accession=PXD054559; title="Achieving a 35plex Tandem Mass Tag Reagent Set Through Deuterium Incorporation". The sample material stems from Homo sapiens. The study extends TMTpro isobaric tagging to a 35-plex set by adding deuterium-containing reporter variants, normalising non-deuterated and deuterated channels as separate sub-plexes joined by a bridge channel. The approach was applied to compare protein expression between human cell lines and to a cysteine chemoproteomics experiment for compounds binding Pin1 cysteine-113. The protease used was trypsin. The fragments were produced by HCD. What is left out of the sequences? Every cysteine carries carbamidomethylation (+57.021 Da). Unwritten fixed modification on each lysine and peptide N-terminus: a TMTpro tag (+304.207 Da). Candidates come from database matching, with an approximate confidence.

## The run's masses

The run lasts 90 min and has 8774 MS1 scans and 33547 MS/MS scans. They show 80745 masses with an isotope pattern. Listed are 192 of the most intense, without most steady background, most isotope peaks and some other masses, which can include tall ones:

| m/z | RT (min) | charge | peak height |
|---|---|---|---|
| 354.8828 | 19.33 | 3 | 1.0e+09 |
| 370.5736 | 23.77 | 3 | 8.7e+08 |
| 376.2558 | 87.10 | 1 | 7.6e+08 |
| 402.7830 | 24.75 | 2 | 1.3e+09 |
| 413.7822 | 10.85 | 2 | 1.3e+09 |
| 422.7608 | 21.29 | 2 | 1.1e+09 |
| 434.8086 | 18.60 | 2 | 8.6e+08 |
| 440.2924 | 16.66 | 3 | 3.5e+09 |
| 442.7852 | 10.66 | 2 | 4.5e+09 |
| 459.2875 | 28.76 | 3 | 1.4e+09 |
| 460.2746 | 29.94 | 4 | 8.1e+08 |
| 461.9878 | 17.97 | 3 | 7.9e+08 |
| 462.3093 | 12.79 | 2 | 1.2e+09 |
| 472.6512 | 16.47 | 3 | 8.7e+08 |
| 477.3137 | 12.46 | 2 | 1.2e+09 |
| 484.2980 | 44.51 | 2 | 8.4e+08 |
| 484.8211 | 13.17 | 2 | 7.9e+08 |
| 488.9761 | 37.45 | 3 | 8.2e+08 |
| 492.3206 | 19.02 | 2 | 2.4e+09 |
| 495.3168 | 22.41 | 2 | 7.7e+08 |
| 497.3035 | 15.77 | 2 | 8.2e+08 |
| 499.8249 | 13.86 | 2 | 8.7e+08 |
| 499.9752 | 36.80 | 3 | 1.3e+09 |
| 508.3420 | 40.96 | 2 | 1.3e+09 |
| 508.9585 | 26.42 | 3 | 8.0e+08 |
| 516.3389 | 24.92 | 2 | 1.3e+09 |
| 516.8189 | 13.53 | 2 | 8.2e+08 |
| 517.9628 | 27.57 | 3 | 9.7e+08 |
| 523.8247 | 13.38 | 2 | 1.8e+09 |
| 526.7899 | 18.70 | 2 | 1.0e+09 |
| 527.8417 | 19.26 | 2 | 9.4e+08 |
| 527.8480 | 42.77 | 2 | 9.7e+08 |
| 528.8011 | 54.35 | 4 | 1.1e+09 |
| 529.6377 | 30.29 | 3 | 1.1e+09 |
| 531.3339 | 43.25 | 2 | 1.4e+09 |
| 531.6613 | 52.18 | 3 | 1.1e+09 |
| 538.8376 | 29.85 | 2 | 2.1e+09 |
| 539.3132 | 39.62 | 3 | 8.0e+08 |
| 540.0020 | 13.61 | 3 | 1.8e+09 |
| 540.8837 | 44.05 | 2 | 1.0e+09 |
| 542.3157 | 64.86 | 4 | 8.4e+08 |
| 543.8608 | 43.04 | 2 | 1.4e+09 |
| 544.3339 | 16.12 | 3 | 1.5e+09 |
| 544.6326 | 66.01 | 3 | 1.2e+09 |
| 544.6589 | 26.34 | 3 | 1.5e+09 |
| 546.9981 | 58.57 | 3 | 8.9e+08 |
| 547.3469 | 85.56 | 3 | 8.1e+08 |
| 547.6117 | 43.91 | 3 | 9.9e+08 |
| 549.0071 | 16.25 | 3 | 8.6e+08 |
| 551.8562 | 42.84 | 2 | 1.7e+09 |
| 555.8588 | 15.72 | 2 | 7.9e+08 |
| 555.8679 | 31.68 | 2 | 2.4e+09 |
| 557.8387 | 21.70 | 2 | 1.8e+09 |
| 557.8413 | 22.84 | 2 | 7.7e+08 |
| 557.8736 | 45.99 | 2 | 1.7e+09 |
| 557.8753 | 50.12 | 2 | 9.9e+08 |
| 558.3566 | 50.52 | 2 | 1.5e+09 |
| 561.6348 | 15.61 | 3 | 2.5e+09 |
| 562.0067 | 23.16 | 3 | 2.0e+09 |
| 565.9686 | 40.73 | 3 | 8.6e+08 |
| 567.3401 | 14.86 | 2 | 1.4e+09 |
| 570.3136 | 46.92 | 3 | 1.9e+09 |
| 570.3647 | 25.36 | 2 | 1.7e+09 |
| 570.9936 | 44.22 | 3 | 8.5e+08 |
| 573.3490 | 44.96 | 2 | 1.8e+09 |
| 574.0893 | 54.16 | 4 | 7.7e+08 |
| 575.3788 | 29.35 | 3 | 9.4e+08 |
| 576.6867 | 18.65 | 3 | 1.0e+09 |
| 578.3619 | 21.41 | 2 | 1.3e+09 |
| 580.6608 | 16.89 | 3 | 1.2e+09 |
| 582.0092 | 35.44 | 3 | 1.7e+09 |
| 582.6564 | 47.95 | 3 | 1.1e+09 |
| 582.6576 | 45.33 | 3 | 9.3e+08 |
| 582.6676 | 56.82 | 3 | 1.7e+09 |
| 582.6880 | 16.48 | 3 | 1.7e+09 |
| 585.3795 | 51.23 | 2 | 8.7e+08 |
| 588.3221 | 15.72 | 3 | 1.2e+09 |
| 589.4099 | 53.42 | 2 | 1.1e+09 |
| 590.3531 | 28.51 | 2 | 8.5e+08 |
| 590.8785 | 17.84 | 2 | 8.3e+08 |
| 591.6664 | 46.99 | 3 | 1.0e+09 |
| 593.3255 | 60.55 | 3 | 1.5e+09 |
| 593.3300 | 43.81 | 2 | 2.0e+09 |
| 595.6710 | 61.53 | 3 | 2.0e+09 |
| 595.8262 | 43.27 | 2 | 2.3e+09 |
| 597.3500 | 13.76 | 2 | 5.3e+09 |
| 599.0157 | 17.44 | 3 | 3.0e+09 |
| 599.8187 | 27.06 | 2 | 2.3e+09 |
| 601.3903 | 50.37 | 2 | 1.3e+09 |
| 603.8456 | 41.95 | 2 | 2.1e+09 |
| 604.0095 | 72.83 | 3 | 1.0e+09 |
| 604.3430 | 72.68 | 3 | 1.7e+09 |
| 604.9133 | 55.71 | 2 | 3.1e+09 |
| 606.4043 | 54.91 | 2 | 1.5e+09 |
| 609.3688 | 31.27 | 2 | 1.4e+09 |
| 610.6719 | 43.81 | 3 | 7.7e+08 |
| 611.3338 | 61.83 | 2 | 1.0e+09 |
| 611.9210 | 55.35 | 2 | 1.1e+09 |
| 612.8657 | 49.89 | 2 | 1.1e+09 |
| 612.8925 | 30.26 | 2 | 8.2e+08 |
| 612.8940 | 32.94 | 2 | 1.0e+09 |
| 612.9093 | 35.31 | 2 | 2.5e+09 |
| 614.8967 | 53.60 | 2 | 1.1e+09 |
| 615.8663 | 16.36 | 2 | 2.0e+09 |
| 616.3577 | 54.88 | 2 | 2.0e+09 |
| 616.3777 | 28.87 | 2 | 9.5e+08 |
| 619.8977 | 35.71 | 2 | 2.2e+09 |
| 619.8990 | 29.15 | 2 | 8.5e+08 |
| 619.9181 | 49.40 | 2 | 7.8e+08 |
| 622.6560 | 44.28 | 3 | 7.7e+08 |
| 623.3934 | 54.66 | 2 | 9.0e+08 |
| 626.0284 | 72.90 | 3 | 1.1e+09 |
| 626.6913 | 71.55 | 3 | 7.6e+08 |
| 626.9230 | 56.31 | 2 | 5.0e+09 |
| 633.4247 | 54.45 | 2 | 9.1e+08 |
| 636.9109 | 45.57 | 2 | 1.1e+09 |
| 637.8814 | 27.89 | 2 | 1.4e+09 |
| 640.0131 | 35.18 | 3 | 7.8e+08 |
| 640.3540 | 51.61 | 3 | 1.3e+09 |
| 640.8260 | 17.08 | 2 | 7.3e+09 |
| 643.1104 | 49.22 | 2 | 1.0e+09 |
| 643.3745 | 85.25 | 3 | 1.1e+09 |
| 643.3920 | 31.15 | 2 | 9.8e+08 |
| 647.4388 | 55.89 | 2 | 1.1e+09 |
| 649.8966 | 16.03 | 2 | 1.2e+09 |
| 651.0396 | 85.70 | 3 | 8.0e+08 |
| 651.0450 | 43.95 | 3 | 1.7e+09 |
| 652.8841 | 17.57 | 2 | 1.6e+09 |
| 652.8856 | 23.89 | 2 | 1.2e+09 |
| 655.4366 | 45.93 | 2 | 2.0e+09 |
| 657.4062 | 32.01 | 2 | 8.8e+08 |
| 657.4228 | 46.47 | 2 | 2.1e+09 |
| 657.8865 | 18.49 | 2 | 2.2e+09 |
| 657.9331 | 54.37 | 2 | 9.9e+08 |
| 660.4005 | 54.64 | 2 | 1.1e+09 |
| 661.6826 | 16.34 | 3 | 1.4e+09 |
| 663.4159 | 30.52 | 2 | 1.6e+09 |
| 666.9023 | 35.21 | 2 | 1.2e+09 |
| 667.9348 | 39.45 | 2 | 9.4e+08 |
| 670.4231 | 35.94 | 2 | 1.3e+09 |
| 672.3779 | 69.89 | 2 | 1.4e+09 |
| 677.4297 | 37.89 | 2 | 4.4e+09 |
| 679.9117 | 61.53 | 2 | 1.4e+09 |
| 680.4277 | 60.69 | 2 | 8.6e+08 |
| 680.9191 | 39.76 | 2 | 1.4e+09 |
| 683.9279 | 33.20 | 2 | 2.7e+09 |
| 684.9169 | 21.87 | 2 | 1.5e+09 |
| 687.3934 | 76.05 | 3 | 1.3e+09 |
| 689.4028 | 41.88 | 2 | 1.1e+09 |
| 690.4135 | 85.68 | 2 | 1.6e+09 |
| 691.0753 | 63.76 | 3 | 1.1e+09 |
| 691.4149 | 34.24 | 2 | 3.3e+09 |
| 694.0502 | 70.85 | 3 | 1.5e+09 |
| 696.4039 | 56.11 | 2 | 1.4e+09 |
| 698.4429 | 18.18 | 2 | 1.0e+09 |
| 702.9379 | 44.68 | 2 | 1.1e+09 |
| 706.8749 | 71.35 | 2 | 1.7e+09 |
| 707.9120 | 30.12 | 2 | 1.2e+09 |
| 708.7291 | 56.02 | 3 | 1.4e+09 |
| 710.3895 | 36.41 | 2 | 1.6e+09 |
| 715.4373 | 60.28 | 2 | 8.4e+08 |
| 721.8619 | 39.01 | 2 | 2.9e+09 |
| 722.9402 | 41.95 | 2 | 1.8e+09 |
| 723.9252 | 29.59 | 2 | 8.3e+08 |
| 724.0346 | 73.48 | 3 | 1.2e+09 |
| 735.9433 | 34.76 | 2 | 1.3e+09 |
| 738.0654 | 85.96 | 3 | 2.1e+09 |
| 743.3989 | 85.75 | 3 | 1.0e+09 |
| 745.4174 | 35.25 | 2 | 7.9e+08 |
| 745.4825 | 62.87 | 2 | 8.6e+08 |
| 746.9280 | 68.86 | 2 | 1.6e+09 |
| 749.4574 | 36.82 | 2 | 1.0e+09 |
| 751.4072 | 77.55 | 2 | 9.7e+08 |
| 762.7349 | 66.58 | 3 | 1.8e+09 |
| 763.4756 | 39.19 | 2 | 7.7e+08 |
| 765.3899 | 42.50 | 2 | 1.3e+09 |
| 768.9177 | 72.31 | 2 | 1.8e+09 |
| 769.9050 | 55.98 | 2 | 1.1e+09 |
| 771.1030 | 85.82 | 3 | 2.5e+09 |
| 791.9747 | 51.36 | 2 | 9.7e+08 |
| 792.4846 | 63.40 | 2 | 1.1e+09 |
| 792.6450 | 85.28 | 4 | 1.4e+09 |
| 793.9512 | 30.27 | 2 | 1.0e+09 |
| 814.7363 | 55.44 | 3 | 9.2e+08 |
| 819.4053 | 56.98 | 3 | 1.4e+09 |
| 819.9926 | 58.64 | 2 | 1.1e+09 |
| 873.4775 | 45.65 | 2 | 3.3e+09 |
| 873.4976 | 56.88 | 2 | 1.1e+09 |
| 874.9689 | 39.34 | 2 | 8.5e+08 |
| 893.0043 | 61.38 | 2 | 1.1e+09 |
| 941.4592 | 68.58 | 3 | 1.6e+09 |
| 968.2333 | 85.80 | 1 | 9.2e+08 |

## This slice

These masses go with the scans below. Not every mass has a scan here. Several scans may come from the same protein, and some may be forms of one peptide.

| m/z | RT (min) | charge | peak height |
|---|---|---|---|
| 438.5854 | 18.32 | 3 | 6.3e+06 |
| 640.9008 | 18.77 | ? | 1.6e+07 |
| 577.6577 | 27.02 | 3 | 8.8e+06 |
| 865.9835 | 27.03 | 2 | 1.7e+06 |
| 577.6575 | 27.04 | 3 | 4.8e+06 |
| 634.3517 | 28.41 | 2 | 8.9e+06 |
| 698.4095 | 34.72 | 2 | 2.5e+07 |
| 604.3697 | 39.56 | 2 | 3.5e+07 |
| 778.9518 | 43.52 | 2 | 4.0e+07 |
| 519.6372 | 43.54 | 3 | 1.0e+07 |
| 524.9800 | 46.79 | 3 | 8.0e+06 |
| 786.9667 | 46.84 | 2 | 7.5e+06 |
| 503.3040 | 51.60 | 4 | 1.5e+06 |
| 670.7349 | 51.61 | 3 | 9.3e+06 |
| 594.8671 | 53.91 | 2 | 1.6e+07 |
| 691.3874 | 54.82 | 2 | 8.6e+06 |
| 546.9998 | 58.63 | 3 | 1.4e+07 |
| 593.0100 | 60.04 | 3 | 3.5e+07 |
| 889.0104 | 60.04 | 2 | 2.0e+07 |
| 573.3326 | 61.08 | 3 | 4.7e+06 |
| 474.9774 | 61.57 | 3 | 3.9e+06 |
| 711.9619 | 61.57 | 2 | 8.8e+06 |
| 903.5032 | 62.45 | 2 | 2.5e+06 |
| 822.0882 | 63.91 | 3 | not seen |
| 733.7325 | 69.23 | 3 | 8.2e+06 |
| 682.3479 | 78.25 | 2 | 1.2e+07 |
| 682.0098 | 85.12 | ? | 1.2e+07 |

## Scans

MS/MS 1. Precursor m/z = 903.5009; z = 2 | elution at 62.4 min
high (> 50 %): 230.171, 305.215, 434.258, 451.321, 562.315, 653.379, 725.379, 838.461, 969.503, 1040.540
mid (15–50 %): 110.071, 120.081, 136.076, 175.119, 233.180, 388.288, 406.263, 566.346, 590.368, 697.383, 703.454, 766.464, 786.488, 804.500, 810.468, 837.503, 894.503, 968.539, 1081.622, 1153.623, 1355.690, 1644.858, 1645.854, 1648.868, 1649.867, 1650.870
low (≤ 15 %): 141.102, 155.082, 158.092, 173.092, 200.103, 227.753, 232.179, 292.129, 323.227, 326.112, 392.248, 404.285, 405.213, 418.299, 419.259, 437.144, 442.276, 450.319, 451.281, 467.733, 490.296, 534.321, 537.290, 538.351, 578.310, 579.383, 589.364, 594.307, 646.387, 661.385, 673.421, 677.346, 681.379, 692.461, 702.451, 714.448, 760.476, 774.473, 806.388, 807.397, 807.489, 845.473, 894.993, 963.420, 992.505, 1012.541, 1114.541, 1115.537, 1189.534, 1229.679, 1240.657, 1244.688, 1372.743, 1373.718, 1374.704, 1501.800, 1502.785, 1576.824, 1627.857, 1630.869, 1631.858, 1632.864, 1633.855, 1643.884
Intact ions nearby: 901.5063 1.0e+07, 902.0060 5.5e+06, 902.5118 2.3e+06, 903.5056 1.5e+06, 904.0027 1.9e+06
Identified fragments: 451.321 [y1], 566.346 [y2], 653.379 [y3], 766.464 [y4], 837.503 [y5], 419.259 [y5++], 968.539 [y6], 1081.622 [y7], 1244.688 [y8], 1372.743 [y9], 434.258 [b1], 562.315 [b2], 725.379 [b3], 838.461 [b4], 969.503 [b5], 1040.540 [b6], 1153.623 [b7], 1240.657 [b8], 1355.690 [b9], 406.263 [a1], 534.321 [a2], 697.383 [a3], 810.468 [a4], 1012.541 [a6], 894.503 [precursor-H2O++], 894.993 [precursor-NH3++], 292.129 [int(QY)], 405.213 [int(QYL)], 136.076 [imm(Y)], 305.215 [whole tag]
Call: EQYLMAISDK 0.99
From: Golgin subfamily B member 1 (GOLGB1, Q14789)

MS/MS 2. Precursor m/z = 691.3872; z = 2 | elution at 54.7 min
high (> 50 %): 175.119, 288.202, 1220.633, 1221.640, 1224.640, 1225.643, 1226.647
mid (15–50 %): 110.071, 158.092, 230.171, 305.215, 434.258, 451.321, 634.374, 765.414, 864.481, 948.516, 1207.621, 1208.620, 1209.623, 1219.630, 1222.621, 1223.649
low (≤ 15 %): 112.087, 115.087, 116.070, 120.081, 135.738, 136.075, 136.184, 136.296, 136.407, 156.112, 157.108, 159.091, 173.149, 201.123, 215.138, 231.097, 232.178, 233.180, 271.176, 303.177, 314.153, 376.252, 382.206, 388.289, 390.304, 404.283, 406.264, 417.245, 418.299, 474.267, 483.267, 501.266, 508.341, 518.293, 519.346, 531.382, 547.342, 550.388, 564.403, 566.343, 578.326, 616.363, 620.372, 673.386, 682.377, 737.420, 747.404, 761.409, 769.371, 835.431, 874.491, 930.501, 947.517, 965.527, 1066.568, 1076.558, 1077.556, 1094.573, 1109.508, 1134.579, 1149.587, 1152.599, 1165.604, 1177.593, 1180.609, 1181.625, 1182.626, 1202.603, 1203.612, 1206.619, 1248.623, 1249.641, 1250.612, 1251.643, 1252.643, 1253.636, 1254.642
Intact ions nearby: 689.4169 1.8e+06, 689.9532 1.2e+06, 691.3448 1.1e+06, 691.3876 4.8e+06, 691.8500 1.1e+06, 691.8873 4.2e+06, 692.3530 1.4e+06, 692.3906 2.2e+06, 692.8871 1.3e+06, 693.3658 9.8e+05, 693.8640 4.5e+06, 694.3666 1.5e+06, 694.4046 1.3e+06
Identified fragments: 175.119 [y1], 288.202 [y2], 417.245 [y3], 518.293 [y4], 835.431 [y7], 948.516 [y8], 434.258 [b1], 547.342 [b2], 634.374 [b3], 765.414 [b4], 864.481 [b5], 965.527 [b6], 1094.573 [b7], 157.108 [y1-H2O], 158.092 [y1-NH3], 271.176 [y2-NH3], 501.266 [y4-NH3], 930.501 [y8-H2O], 616.363 [b3-H2O], 747.404 [b4-H2O], 947.517 [b6-H2O], 1076.558 [b7-H2O], 406.264 [a1], 519.346 [a2], 737.420 [a4], 682.377 [precursor-H2O++], 112.087 [imm(R-NH3)], 305.215 [whole tag]
Call: ELSMVTELR 0.99
From: Golgin subfamily B member 1 (GOLGB1, Q14789)

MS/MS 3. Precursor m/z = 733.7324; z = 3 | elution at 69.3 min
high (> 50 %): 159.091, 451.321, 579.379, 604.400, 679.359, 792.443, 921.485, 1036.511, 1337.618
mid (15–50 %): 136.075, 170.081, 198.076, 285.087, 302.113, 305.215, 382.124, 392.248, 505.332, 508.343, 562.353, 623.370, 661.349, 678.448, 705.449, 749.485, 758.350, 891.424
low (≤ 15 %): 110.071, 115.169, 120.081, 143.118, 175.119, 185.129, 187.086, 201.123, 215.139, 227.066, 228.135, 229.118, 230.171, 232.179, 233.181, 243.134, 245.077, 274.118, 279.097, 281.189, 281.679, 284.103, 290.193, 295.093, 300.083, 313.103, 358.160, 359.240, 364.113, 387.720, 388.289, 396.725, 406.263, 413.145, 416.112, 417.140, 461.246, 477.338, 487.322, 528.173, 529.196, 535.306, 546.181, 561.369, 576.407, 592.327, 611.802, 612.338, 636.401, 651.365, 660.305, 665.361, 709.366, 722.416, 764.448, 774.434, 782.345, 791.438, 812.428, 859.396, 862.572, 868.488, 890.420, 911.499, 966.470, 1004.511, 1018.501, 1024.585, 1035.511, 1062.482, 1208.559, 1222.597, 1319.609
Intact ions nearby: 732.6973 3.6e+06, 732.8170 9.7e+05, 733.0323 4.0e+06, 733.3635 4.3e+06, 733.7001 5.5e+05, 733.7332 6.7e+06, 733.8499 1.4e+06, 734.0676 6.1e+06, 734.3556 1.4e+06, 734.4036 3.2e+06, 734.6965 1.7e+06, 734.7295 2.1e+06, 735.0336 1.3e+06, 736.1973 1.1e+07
Identified fragments: 451.321 [y1], 579.379 [y2], 290.193 [y2++], 678.448 [y3], 749.485 [y4], 862.572 [y5], 406.263 [b1], 535.306 [b2], 592.327 [b3], 679.359 [b4], 792.443 [b5], 921.485 [b6], 1036.511 [b7], 1222.597 [b8], 1337.618 [b9], 561.369 [y2-H2O], 562.353 [y2-NH3], 281.679 [y2-NH3++], 661.349 [b4-H2O], 774.434 [b5-H2O], 1018.501 [b7-H2O], 1319.609 [b9-H2O], 651.365 [a4], 764.448 [a5], 185.129 [int(IA)], 201.123 [int(SL)], 215.139 [int(LE-CO)], 227.066 [int(ED-H2O)], 228.135 [int(VQ)], 229.118 [int(DI)], 243.134 [int(LE)], 245.077 [int(ED)], 274.118 [int(DW-CO)], 302.113 [int(DW)], 358.160 [int(LED)], 417.140 [int(DWD)], 546.181 [int(EDWD)], 159.091 [imm(W)], 305.215 [whole tag]
Call: TEGSLEDWDIAVQK 0.99
From: Spliceosome associated factor 3, U4/U6 recycling protein (SART3, Q15020)

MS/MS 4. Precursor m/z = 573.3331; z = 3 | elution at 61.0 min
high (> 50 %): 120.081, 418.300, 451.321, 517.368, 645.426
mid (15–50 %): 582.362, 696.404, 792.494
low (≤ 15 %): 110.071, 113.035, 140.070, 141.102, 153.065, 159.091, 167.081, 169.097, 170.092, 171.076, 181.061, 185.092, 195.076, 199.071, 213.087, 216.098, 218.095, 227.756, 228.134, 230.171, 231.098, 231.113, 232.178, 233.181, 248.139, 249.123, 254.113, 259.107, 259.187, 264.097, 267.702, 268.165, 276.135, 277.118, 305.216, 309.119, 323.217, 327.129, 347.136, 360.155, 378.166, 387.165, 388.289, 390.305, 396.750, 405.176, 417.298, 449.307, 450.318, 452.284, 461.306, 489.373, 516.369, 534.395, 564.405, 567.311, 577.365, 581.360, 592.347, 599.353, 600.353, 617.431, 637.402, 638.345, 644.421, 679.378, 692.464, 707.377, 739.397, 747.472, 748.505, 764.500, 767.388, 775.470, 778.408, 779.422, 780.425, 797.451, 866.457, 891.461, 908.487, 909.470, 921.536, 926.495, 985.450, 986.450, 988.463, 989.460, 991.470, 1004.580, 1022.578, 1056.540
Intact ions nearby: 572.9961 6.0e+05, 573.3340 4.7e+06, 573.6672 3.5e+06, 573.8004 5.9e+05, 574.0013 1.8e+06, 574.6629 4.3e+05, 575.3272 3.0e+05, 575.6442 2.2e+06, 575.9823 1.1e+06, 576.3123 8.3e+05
Identified fragments: 451.321 [y1], 582.362 [y2], 696.404 [y3], 797.451 [y4], 926.495 [y5], 418.300 [b1], 517.368 [b2], 645.426 [b3], 792.494 [b4], 921.536 [b5], 1022.578 [b6], 679.378 [y3-NH3], 780.425 [y4-NH3], 908.487 [y5-H2O], 909.470 [y5-NH3], 1056.540 [y6-NH3], 775.470 [b4-NH3], 1004.580 [b6-H2O], 390.305 [a1], 489.373 [a2], 617.431 [a3], 764.500 [a4], 213.087 [int(ET-H2O)], 216.098 [int(TN)], 228.134 [int(VQ)], 231.098 [int(ET)], 248.139 [int(QF-CO)], 249.123 [int(FE-CO)], 259.107 [int(FE-H2O)], 276.135 [int(QF)], 277.118 [int(FE)], 347.136 [int(TNM)], 360.155 [int(FET-H2O)], 378.166 [int(FET)], 387.165 [int(QFE-H2O)], 405.176 [int(QFE)], 120.081 [imm(F)], 305.216 [whole tag]
Call: LVQFETNMK 0.99
From: Mitochondrial amidoxime reducing component 2 (MTARC2, Q969Z3)

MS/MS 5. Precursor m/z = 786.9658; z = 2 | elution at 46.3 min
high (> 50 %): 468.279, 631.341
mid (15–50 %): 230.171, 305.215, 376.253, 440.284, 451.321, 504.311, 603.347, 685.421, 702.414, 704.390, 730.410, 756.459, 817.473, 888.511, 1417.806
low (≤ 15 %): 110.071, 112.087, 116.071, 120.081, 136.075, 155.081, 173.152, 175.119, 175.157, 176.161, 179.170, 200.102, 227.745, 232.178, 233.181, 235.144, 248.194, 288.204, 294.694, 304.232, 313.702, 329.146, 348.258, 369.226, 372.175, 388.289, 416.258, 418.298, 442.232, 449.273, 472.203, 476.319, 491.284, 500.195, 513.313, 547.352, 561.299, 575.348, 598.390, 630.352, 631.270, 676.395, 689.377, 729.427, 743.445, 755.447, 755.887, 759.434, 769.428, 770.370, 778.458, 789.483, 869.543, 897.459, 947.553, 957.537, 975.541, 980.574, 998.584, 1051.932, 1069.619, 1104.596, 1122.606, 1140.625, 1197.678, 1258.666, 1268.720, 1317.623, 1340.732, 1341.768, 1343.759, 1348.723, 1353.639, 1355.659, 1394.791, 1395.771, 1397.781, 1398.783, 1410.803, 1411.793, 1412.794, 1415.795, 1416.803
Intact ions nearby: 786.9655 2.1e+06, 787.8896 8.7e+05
Identified fragments: 451.321 [y1], 598.390 [y2], 685.421 [y3], 756.459 [y4], 869.543 [y5], 998.584 [y6], 1069.619 [y7], 1197.678 [y8], 376.253 [b1], 504.311 [b2], 575.348 [b3], 704.390 [b4], 817.473 [b5], 888.511 [b6], 975.541 [b7], 1122.606 [b8], 980.574 [y6-H2O], 491.284 [y6-NH3++], 957.537 [b7-H2O], 1104.596 [b8-H2O], 348.258 [a1], 476.319 [a2], 547.352 [a3], 676.395 [a4], 789.483 [a5], 947.553 [a7], 778.458 [precursor-NH3++], 329.146 [int(QAE)], 442.232 [int(QAEL)], 120.081 [imm(F)], 305.215 [whole tag]
Call: AQAELASFK 0.99
From: Golgin subfamily B member 1 (GOLGB1, Q14789)

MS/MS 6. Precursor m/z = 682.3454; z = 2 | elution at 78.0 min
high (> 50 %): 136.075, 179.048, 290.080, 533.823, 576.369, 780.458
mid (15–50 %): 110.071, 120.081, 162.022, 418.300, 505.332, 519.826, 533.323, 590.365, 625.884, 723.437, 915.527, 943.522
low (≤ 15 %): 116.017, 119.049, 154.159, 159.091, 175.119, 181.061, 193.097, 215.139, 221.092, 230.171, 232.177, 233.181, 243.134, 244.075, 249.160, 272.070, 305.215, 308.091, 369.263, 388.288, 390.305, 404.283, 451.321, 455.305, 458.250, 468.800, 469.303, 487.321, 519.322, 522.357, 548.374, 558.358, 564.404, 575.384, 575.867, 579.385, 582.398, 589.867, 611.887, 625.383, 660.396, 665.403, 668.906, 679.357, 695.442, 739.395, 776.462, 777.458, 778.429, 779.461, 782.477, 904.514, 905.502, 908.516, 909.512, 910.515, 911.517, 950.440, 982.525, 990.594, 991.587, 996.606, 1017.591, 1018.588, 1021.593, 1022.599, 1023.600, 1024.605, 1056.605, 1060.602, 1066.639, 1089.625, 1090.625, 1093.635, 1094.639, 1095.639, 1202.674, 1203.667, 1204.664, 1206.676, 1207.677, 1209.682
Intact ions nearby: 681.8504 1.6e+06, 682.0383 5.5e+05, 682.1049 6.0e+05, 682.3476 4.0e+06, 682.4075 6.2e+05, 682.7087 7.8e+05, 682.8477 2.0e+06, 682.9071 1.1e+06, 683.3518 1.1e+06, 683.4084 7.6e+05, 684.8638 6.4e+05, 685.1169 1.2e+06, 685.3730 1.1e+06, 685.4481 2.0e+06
Identified fragments: 179.048 [y1], 308.091 [y2], 418.300 [b1], 505.332 [b2], 576.369 [b3], 723.437 [b4], 780.458 [b5], 943.522 [b6], 1056.605 [b7], 290.080 [y2-H2O], 487.321 [b2-H2O], 558.358 [b3-H2O], 390.305 [a1], 548.374 [a3], 695.442 [a4], 915.527 [a6], 193.097 [int(GY-CO)], 215.139 [int(LE-CO)], 221.092 [int(GY)], 243.134 [int(LE)], 120.081 [imm(F)], 136.075 [imm(Y)], 305.215 [whole tag]
Call: ISAFGYLEC 0.99
From: Rho-related GTP-binding protein RhoC (RHOC, P08134)

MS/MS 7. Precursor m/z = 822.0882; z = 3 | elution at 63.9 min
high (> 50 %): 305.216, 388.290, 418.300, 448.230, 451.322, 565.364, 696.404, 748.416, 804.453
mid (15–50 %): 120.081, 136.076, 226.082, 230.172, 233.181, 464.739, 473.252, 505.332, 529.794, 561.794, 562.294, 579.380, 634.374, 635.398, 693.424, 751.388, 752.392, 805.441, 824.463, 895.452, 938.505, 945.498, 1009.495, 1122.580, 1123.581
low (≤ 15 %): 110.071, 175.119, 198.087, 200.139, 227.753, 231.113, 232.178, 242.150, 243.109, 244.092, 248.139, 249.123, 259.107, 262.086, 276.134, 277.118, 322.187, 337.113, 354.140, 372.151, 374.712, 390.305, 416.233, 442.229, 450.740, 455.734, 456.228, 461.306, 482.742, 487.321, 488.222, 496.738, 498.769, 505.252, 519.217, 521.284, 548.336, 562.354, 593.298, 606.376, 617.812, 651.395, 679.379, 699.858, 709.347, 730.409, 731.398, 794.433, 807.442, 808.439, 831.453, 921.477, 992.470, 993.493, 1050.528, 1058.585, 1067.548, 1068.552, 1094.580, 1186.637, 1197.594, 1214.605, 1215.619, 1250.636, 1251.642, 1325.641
Identified fragments: 451.322 [y1], 565.364 [y2], 696.404 [y3], 824.463 [y4], 938.505 [y5], 1067.548 [y6], 418.300 [b1], 505.332 [b2], 634.374 [b3], 748.416 [b4], 895.452 [b5], 1009.495 [b6], 1122.580 [b7], 1250.636 [b8], 548.336 [y2-NH3], 679.379 [y3-NH3], 807.442 [y4-NH3], 921.477 [y5-NH3], 1050.528 [y6-NH3], 1197.594 [y7-NH3], 1325.641 [y8-NH3], 487.321 [b2-H2O], 730.409 [b4-H2O], 731.398 [b4-NH3], 831.453 [b5-CH4SO], 945.498 [b6-CH4SO], 992.470 [b6-NH3], 1058.585 [b7-CH4SO], 1186.637 [b8-CH4SO], 390.305 [a1], 606.376 [a3], 1094.580 [a7], 226.082 [int(EN-H2O)], 242.150 [int(LQ)], 243.109 [int(NQ)], 244.092 [int(EN)], 248.139 [int(QF-CO)], 249.123 [int(FE-CO)], 259.107 [int(FE-H2O)], 262.086 [int(NM(+15.99))], 276.134 [int(QF)], 277.118 [int(FE)], 354.140 [int(ENQ-H2O)], 372.151 [int(ENQ)], 519.217 [int(QFEN)], 120.081 [imm(F)], 305.216 [whole tag], 808.439 [y4-NH3 13C], 1068.552 [y6 13C], 1123.581 [b7 13C]
Call: ISENM(+15.99)NLQFENQMNK 0.99
From: Cell division cycle and apoptosis regulator protein 1 (CCAR1, Q8IX12)

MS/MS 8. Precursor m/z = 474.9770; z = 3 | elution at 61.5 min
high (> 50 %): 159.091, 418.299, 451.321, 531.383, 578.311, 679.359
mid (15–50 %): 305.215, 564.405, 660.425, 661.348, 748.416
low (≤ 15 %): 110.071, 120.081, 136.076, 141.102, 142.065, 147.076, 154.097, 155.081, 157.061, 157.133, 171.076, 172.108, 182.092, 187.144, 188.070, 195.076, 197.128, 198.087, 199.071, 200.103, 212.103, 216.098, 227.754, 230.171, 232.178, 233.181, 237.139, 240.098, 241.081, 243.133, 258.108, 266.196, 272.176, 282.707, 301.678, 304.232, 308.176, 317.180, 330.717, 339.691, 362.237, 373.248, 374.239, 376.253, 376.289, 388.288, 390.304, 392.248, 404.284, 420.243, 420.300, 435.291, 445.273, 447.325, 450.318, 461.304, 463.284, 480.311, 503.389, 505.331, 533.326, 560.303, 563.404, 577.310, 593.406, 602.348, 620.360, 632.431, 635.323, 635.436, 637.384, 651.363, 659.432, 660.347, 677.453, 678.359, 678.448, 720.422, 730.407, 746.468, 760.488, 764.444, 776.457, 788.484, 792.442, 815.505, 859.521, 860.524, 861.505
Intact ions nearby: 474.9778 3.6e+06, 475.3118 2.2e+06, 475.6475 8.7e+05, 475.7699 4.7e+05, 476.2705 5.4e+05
Identified fragments: 451.321 [y1], 564.405 [y2], 282.707 [y2++], 635.436 [y3], 418.299 [b1], 531.383 [b2], 660.425 [b3], 788.484 [b4], 859.521 [b5], 746.468 [y4-NH3], 390.304 [a1], 503.389 [a2], 632.431 [a3], 760.488 [a4], 172.108 [int(QA-CO)], 200.103 [int(QA)], 240.098 [int(EQ-H2O)], 243.133 [int(LE)], 258.108 [int(EQ)], 305.215 [whole tag], 860.524 [b5 13C]
Call: LLEQALK 0.95
From: DnaJ homolog subfamily C member 2 (DNAJC2, Q99543)

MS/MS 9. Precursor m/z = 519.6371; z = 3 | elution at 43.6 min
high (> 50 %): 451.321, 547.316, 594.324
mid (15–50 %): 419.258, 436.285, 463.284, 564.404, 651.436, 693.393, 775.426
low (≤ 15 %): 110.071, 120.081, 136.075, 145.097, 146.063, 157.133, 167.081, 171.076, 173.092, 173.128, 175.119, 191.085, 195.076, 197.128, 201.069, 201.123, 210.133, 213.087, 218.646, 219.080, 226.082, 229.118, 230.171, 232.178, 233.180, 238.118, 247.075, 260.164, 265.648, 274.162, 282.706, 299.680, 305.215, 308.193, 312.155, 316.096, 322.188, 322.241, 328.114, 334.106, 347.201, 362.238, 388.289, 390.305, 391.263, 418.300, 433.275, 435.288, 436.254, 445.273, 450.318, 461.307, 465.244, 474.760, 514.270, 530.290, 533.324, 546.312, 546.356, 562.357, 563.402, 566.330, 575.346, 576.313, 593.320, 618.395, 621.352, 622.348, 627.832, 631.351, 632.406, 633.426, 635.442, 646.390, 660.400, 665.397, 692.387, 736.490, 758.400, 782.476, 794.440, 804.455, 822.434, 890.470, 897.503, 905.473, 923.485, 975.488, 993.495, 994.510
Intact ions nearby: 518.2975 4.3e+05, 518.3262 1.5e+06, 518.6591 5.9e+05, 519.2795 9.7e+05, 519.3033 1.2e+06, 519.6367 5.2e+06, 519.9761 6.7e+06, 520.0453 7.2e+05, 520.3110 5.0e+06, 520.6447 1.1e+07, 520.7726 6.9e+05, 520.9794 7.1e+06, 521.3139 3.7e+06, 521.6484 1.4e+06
Identified fragments: 451.321 [y1], 564.404 [y2], 282.706 [y2++], 651.436 [y3], 782.476 [y4], 897.503 [y5], 419.258 [b1], 547.316 [b2], 660.400 [b3], 775.426 [b4], 993.495 [b6], 633.426 [y3-H2O], 530.290 [b2-NH3], 758.400 [b4-NH3], 975.488 [b6-H2O], 391.263 [a1], 632.406 [a3], 173.128 [int(SL-CO)], 191.085 [int(MS-CO)], 201.069 [int(MS-H2O)], 201.123 [int(SL)], 219.080 [int(MS)], 229.118 [int(ID)], 247.075 [int(DM)], 316.096 [int(DMS-H2O)], 334.106 [int(DMS)], 305.215 [whole tag]
Call: NQIDMSLK 0.99
From: Glomulin (GLMN, Q92990)

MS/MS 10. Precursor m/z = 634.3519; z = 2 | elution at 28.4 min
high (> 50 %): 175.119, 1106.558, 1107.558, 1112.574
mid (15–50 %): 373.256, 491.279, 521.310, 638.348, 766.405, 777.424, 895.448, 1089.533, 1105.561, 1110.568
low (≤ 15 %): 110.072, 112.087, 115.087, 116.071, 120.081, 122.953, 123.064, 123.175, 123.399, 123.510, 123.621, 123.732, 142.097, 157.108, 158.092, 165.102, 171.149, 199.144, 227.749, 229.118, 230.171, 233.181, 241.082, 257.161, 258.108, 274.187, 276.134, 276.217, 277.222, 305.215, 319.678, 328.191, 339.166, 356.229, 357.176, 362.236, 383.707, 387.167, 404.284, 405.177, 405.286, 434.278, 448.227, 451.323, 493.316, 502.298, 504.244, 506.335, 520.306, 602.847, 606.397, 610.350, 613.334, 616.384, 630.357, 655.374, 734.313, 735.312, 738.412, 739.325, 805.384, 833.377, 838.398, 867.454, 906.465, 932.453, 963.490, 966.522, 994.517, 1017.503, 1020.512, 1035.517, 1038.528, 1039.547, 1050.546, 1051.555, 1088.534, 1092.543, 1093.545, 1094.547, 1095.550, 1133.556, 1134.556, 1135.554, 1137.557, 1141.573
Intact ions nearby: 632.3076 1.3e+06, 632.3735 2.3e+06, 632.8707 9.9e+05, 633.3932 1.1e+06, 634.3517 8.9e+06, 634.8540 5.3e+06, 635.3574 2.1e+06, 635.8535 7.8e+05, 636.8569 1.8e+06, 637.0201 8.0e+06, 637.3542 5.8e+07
Identified fragments: 175.119 [y1], 274.187 [y2], 373.256 [y3], 502.298 [y4], 630.357 [y5], 777.424 [y6], 906.465 [y7], 362.236 [b1], 491.279 [b2], 638.348 [b3], 766.405 [b4], 895.448 [b5], 994.517 [b6], 157.108 [y1-H2O], 158.092 [y1-NH3], 257.161 [y2-NH3], 356.229 [y3-NH3], 613.334 [y5-NH3], 610.350 [a3], 738.412 [a4], 867.454 [a5], 966.522 [a6], 339.166 [int(QEV-H2O)], 357.176 [int(QEV)], 387.167 [int(EFQ-H2O)], 405.177 [int(EFQ)], 504.244 [int(FQEV)], 112.087 [imm(R-NH3)], 120.081 [imm(F)], 305.215 [whole tag]
Call: GEFQEVVR 0.99
From: Transducin beta-like protein 2 (TBL2, Q9Y4P3) (or a close relative)

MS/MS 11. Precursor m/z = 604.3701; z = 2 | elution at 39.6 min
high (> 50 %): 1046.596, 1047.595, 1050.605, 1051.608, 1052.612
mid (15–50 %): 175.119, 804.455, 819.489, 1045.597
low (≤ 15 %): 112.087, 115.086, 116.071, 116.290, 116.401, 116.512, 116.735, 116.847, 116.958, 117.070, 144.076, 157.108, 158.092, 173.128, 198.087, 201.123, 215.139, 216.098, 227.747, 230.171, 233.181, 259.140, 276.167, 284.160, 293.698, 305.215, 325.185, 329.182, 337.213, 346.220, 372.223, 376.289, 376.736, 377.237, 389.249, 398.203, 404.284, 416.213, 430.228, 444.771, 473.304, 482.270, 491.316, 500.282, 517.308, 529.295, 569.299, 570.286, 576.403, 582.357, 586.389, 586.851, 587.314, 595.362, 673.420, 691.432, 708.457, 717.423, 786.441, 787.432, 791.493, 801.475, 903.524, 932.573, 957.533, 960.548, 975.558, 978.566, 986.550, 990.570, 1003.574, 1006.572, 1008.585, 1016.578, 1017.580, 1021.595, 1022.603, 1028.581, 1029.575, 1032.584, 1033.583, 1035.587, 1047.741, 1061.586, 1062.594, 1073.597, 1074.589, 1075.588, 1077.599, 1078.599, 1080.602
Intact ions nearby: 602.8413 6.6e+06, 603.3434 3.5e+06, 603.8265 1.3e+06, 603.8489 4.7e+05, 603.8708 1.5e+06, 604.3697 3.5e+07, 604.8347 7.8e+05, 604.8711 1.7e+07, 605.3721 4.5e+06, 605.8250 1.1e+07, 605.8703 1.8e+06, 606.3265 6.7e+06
Identified fragments: 175.119 [y1], 276.167 [y2], 389.249 [y3], 517.308 [y4], 717.423 [y6], 804.455 [y7], 404.284 [b1], 491.316 [b2], 691.432 [b4], 819.489 [b5], 932.573 [b6], 157.108 [y1-H2O], 158.092 [y1-NH3], 259.140 [y2-NH3], 372.223 [y3-NH3], 500.282 [y4-NH3], 587.314 [y5-NH3], 786.441 [y7-H2O], 787.432 [y7-NH3], 473.304 [b2-H2O], 586.389 [b3-H2O], 673.420 [b4-H2O], 801.475 [b5-H2O], 376.289 [a1], 576.403 [a3], 791.493 [a5], 595.362 [precursor-H2O++], 329.182 [int(ISQ)], 416.213 [int(SISQ)], 430.228 [int(SQLT)], 112.087 [imm(R-NH3)], 305.215 [whole tag]
Call: VSISQLTR 0.99
From: Golgin subfamily B member 1 (GOLGB1, Q14789)

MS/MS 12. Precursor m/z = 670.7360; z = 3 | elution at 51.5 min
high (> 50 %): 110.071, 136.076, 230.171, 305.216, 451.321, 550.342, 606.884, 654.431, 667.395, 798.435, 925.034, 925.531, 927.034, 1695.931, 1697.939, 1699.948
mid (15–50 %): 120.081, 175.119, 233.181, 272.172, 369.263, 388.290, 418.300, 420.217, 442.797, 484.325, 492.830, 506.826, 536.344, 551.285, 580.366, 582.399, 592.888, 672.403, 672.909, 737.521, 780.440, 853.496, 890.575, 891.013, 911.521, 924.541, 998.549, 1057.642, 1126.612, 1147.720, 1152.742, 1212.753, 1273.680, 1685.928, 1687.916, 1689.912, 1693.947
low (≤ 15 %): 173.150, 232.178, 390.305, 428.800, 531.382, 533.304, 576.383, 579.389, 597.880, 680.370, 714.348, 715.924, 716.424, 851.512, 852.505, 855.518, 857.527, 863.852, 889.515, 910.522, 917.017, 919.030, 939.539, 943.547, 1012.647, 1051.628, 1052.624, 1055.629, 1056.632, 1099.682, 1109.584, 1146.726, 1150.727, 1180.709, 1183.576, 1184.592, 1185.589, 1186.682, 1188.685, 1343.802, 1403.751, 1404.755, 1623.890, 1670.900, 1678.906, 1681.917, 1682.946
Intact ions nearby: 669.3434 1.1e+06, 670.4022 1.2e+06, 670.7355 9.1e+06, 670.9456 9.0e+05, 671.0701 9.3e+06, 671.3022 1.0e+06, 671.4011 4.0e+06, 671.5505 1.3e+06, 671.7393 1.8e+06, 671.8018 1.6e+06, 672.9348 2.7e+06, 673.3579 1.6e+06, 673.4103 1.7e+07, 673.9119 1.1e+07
Identified fragments: 451.321 [y1], 580.366 [y2], 667.395 [y3], 798.435 [y4], 911.521 [y5], 998.549 [y6], 1126.612 [y7], 1273.680 [y8], 737.521 [b1], 369.263 [b1++], 442.797 [b2++], 1012.647 [b3], 506.826 [b3++], 1099.682 [b4], 550.342 [b4++], 1212.753 [b5], 606.884 [b5++], 1343.802 [b6], 672.403 [b6++], 715.924 [b7++], 780.440 [b8++], 1109.584 [y7-NH3], 597.880 [b5-H2O++], 120.081 [imm(F)], 305.216 [whole tag], 672.909 [b6++ 13C], 716.424 [b7++ 13C]
Call: KFQSLMSEK 0.99
From: Golgin subfamily B member 1 (GOLGB1, Q14789)

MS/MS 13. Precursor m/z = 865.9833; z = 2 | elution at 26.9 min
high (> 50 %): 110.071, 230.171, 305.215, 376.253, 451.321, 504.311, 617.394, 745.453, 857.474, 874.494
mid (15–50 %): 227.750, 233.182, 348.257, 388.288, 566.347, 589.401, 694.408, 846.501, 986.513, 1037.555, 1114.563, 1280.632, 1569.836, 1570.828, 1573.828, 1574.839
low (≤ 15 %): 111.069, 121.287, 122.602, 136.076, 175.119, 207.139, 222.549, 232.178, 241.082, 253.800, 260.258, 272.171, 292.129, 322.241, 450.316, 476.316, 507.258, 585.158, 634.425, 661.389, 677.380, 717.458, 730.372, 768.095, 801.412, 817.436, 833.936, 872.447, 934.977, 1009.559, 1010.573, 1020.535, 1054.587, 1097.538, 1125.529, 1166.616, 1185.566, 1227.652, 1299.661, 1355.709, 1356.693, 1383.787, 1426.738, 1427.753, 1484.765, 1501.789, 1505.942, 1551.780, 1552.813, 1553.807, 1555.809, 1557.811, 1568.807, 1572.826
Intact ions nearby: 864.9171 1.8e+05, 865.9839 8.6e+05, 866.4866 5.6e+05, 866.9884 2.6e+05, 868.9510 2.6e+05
Identified fragments: 451.321 [y1], 566.347 [y2], 694.408 [y3], 857.474 [y4], 986.513 [y5], 1114.563 [y6], 1227.652 [y7], 1355.709 [y8], 376.253 [b1], 504.311 [b2], 617.394 [b3], 745.453 [b4], 874.494 [b5], 1037.555 [b6], 1280.632 [b8], 677.380 [y3-NH3], 1097.538 [y6-NH3], 1020.535 [b6-NH3], 348.257 [a1], 476.316 [a2], 589.401 [a3], 717.458 [a4], 846.501 [a5], 1009.559 [a6], 292.129 [int(YQ)], 136.076 [imm(Y)], 305.215 [whole tag]
Call: AQLQEYQDK 0.99
From: Golgin subfamily B member 1 (GOLGB1, Q14789)

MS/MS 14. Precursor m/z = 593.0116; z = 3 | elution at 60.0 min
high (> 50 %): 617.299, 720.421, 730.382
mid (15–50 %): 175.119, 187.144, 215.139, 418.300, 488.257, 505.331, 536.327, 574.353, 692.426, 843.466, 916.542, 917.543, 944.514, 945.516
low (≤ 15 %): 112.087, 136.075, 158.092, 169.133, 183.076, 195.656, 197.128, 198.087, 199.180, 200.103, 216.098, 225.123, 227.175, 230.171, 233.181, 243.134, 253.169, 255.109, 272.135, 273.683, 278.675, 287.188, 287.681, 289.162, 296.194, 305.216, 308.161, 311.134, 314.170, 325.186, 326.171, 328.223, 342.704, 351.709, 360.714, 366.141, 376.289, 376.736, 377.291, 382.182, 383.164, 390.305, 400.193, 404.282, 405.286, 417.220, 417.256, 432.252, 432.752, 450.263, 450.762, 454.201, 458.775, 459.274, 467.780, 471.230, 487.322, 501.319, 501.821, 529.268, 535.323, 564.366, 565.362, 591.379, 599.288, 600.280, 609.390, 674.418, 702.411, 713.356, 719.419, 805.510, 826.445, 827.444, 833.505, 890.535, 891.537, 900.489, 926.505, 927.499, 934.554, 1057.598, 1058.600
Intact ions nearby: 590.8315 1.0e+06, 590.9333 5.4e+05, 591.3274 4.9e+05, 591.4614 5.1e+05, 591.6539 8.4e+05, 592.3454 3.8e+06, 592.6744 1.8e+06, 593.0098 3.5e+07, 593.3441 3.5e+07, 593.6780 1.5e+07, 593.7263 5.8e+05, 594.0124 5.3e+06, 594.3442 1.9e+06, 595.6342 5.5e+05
Identified fragments: 175.119 [y1], 289.162 [y2], 417.220 [y3], 488.257 [y4], 617.299 [y5], 730.382 [y6], 843.466 [y7], 944.514 [y8], 1057.598 [y9], 418.300 [b1], 505.331 [b2], 720.421 [b4], 833.505 [b5], 934.554 [b6], 158.092 [y1-NH3], 272.135 [y2-NH3], 400.193 [y3-NH3], 471.230 [y4-NH3], 599.288 [y5-H2O], 713.356 [y6-NH3], 826.445 [y7-NH3], 926.505 [y8-H2O], 487.322 [b2-H2O], 574.353 [b3-H2O], 702.411 [b4-H2O], 916.542 [b6-H2O], 390.305 [a1], 564.366 [a3], 692.426 [a4], 805.510 [a5], 187.144 [int(IT-CO)], 197.128 [int(IT-H2O)], 198.087 [int(SQ-H2O)], 199.180 [int(LL-CO)], 200.103 [int(AQ)], 215.139 [int(IT)], 216.098 [int(SQ)], 225.123 [int(LE-H2O)], 227.175 [int(LL)], 243.134 [int(LE)], 314.170 [int(LEA)], 328.223 [int(ITL)], 112.087 [imm(R-NH3)], 305.216 [whole tag], 917.543 [b6-H2O 13C], 945.516 [y8 13C]
Call: LSSQITLLEAQNR 0.99
From: Golgin subfamily B member 1 (GOLGB1, Q14789)

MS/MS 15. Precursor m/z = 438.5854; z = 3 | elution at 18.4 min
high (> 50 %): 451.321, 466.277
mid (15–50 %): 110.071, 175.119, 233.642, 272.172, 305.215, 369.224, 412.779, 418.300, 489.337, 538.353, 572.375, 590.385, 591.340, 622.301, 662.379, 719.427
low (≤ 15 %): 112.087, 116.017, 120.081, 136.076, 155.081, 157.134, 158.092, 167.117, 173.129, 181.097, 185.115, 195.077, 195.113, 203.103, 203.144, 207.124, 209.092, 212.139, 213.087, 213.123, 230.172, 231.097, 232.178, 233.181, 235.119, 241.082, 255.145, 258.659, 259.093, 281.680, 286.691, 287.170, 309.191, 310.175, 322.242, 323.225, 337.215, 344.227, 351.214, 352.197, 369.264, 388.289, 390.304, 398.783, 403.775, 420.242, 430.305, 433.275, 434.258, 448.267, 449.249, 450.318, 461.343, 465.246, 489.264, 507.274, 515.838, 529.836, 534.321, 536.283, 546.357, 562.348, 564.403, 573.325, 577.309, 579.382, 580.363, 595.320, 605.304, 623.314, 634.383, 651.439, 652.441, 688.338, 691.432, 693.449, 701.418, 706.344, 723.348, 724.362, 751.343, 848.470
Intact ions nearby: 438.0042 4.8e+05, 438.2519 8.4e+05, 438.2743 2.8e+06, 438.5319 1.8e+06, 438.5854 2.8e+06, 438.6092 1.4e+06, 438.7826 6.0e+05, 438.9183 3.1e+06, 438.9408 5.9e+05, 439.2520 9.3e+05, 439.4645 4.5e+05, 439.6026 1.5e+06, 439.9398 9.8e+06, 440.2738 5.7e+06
Identified fragments: 175.119 [y1], 272.172 [y2], 369.224 [y3], 185.115 [y3++], 466.277 [y4], 233.642 [y4++], 595.320 [y5], 724.362 [y6], 418.300 [b1], 489.337 [b2], 590.385 [b3], 719.427 [b4], 848.470 [b5], 158.092 [y1-NH3], 255.145 [y2-NH3], 351.214 [y3-H2O], 352.197 [y3-NH3], 448.267 [y4-H2O], 449.249 [y4-NH3], 577.309 [y5-H2O], 706.344 [y6-H2O], 572.375 [b3-H2O], 701.418 [b4-H2O], 390.304 [a1], 461.343 [a2], 691.432 [a4], 167.117 [int(PP-CO)], 195.113 [int(PP)], 203.103 [int(TE-CO)], 213.087 [int(TE-H2O)], 231.097 [int(TE)], 241.082 [int(EE-H2O)], 259.093 [int(EE)], 112.087 [imm(R-NH3)], 305.215 [whole tag]
Call: LATEEPPPR 0.99
From: CUB domain-containing protein 1 (CDCP1, Q9H5V8)

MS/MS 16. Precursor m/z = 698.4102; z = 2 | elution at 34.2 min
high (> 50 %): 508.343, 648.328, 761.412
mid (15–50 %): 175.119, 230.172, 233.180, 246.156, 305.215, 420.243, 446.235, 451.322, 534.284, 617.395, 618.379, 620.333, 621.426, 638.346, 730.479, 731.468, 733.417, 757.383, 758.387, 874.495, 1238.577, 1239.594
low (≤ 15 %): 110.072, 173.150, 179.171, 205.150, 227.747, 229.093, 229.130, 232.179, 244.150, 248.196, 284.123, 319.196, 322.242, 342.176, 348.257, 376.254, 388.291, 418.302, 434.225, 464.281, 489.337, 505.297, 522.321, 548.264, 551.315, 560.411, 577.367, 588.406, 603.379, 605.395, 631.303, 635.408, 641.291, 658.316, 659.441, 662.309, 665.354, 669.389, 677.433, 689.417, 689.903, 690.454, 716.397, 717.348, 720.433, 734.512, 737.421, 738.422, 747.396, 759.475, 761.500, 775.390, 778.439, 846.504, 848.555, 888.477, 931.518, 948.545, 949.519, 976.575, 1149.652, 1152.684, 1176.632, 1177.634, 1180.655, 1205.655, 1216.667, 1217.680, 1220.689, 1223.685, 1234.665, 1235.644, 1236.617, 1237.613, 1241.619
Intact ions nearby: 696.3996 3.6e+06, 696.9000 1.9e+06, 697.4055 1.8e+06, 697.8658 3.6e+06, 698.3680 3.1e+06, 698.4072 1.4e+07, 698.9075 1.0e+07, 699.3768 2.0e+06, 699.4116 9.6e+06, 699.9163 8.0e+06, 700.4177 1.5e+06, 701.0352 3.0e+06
Identified fragments: 451.322 [y1], 508.343 [y2], 621.426 [y3], 976.575 [y7], 420.243 [b1], 534.284 [b2], 775.390 [b5], 888.477 [b6], 690.454 [y4-H2O], 757.383 [b5-H2O], 747.396 [a5], 689.903 [precursor-NH3++], 305.215 [whole tag]
Call: DNPGSIGK 0.55
From: Kinesin-like protein KIF26A (KIF26A, Q9ULI4), if the peptide is right

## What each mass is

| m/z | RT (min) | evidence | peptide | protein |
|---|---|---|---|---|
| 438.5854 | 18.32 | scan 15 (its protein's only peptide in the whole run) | LATEEPPPR | CDCP1 (rests on one peptide) |
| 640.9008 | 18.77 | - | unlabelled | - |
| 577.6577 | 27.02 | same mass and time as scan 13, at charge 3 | AQLQEYQDK | GOLGB1 |
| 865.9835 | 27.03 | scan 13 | AQLQEYQDK | GOLGB1 |
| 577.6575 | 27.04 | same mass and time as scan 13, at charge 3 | AQLQEYQDK | GOLGB1 |
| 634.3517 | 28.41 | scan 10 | GEFQEVVR | TBL2 (or a close relative) |
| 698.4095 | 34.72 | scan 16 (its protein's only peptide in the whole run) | DNPGSIGK (uncertain) | KIF26A, if the peptide is right (rests on one peptide) |
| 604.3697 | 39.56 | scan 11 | VSISQLTR | GOLGB1 |
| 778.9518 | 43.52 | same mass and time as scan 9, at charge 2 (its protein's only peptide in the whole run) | NQIDMSLK | GLMN (rests on one peptide) |
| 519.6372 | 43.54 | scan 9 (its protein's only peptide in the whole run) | NQIDMSLK | GLMN (rests on one peptide) |
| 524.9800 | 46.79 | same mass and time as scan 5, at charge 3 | AQAELASFK | GOLGB1 |
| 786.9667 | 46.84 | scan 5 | AQAELASFK | GOLGB1 |
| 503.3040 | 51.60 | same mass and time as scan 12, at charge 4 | KFQSLMSEK | GOLGB1 |
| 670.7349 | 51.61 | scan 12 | KFQSLMSEK | GOLGB1 |
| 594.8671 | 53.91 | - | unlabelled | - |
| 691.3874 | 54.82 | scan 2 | ELSMVTELR | GOLGB1 |
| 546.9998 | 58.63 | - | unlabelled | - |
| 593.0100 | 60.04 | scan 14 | LSSQITLLEAQNR | GOLGB1 |
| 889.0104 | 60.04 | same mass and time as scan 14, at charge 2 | LSSQITLLEAQNR | GOLGB1 |
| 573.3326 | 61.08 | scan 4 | LVQFETNMK | MTARC2 |
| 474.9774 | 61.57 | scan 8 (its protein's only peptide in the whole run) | LLEQALK | DNAJC2 (rests on one peptide) |
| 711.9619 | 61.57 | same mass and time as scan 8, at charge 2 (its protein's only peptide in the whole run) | LLEQALK | DNAJC2 (rests on one peptide) |
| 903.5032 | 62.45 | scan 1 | EQYLMAISDK | GOLGB1 |
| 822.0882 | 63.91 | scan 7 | ISENM(+15.99)NLQFENQMNK | CCAR1 |
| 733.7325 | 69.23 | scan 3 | TEGSLEDWDIAVQK | SART3 |
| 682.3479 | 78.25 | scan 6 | ISAFGYLEC | RHOC |
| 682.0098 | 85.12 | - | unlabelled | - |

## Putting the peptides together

- Scans 1, 2, 5, 11, 12, 13 and 14: 7 peptides of Golgin subfamily B member 1 (GOLGB1, Q14789). These scans cover residues 504-516, 755-763, 1741-1749, 2073-2081, 2609-2616, 2919-2927 and 2968-2977 of its 3259 residues.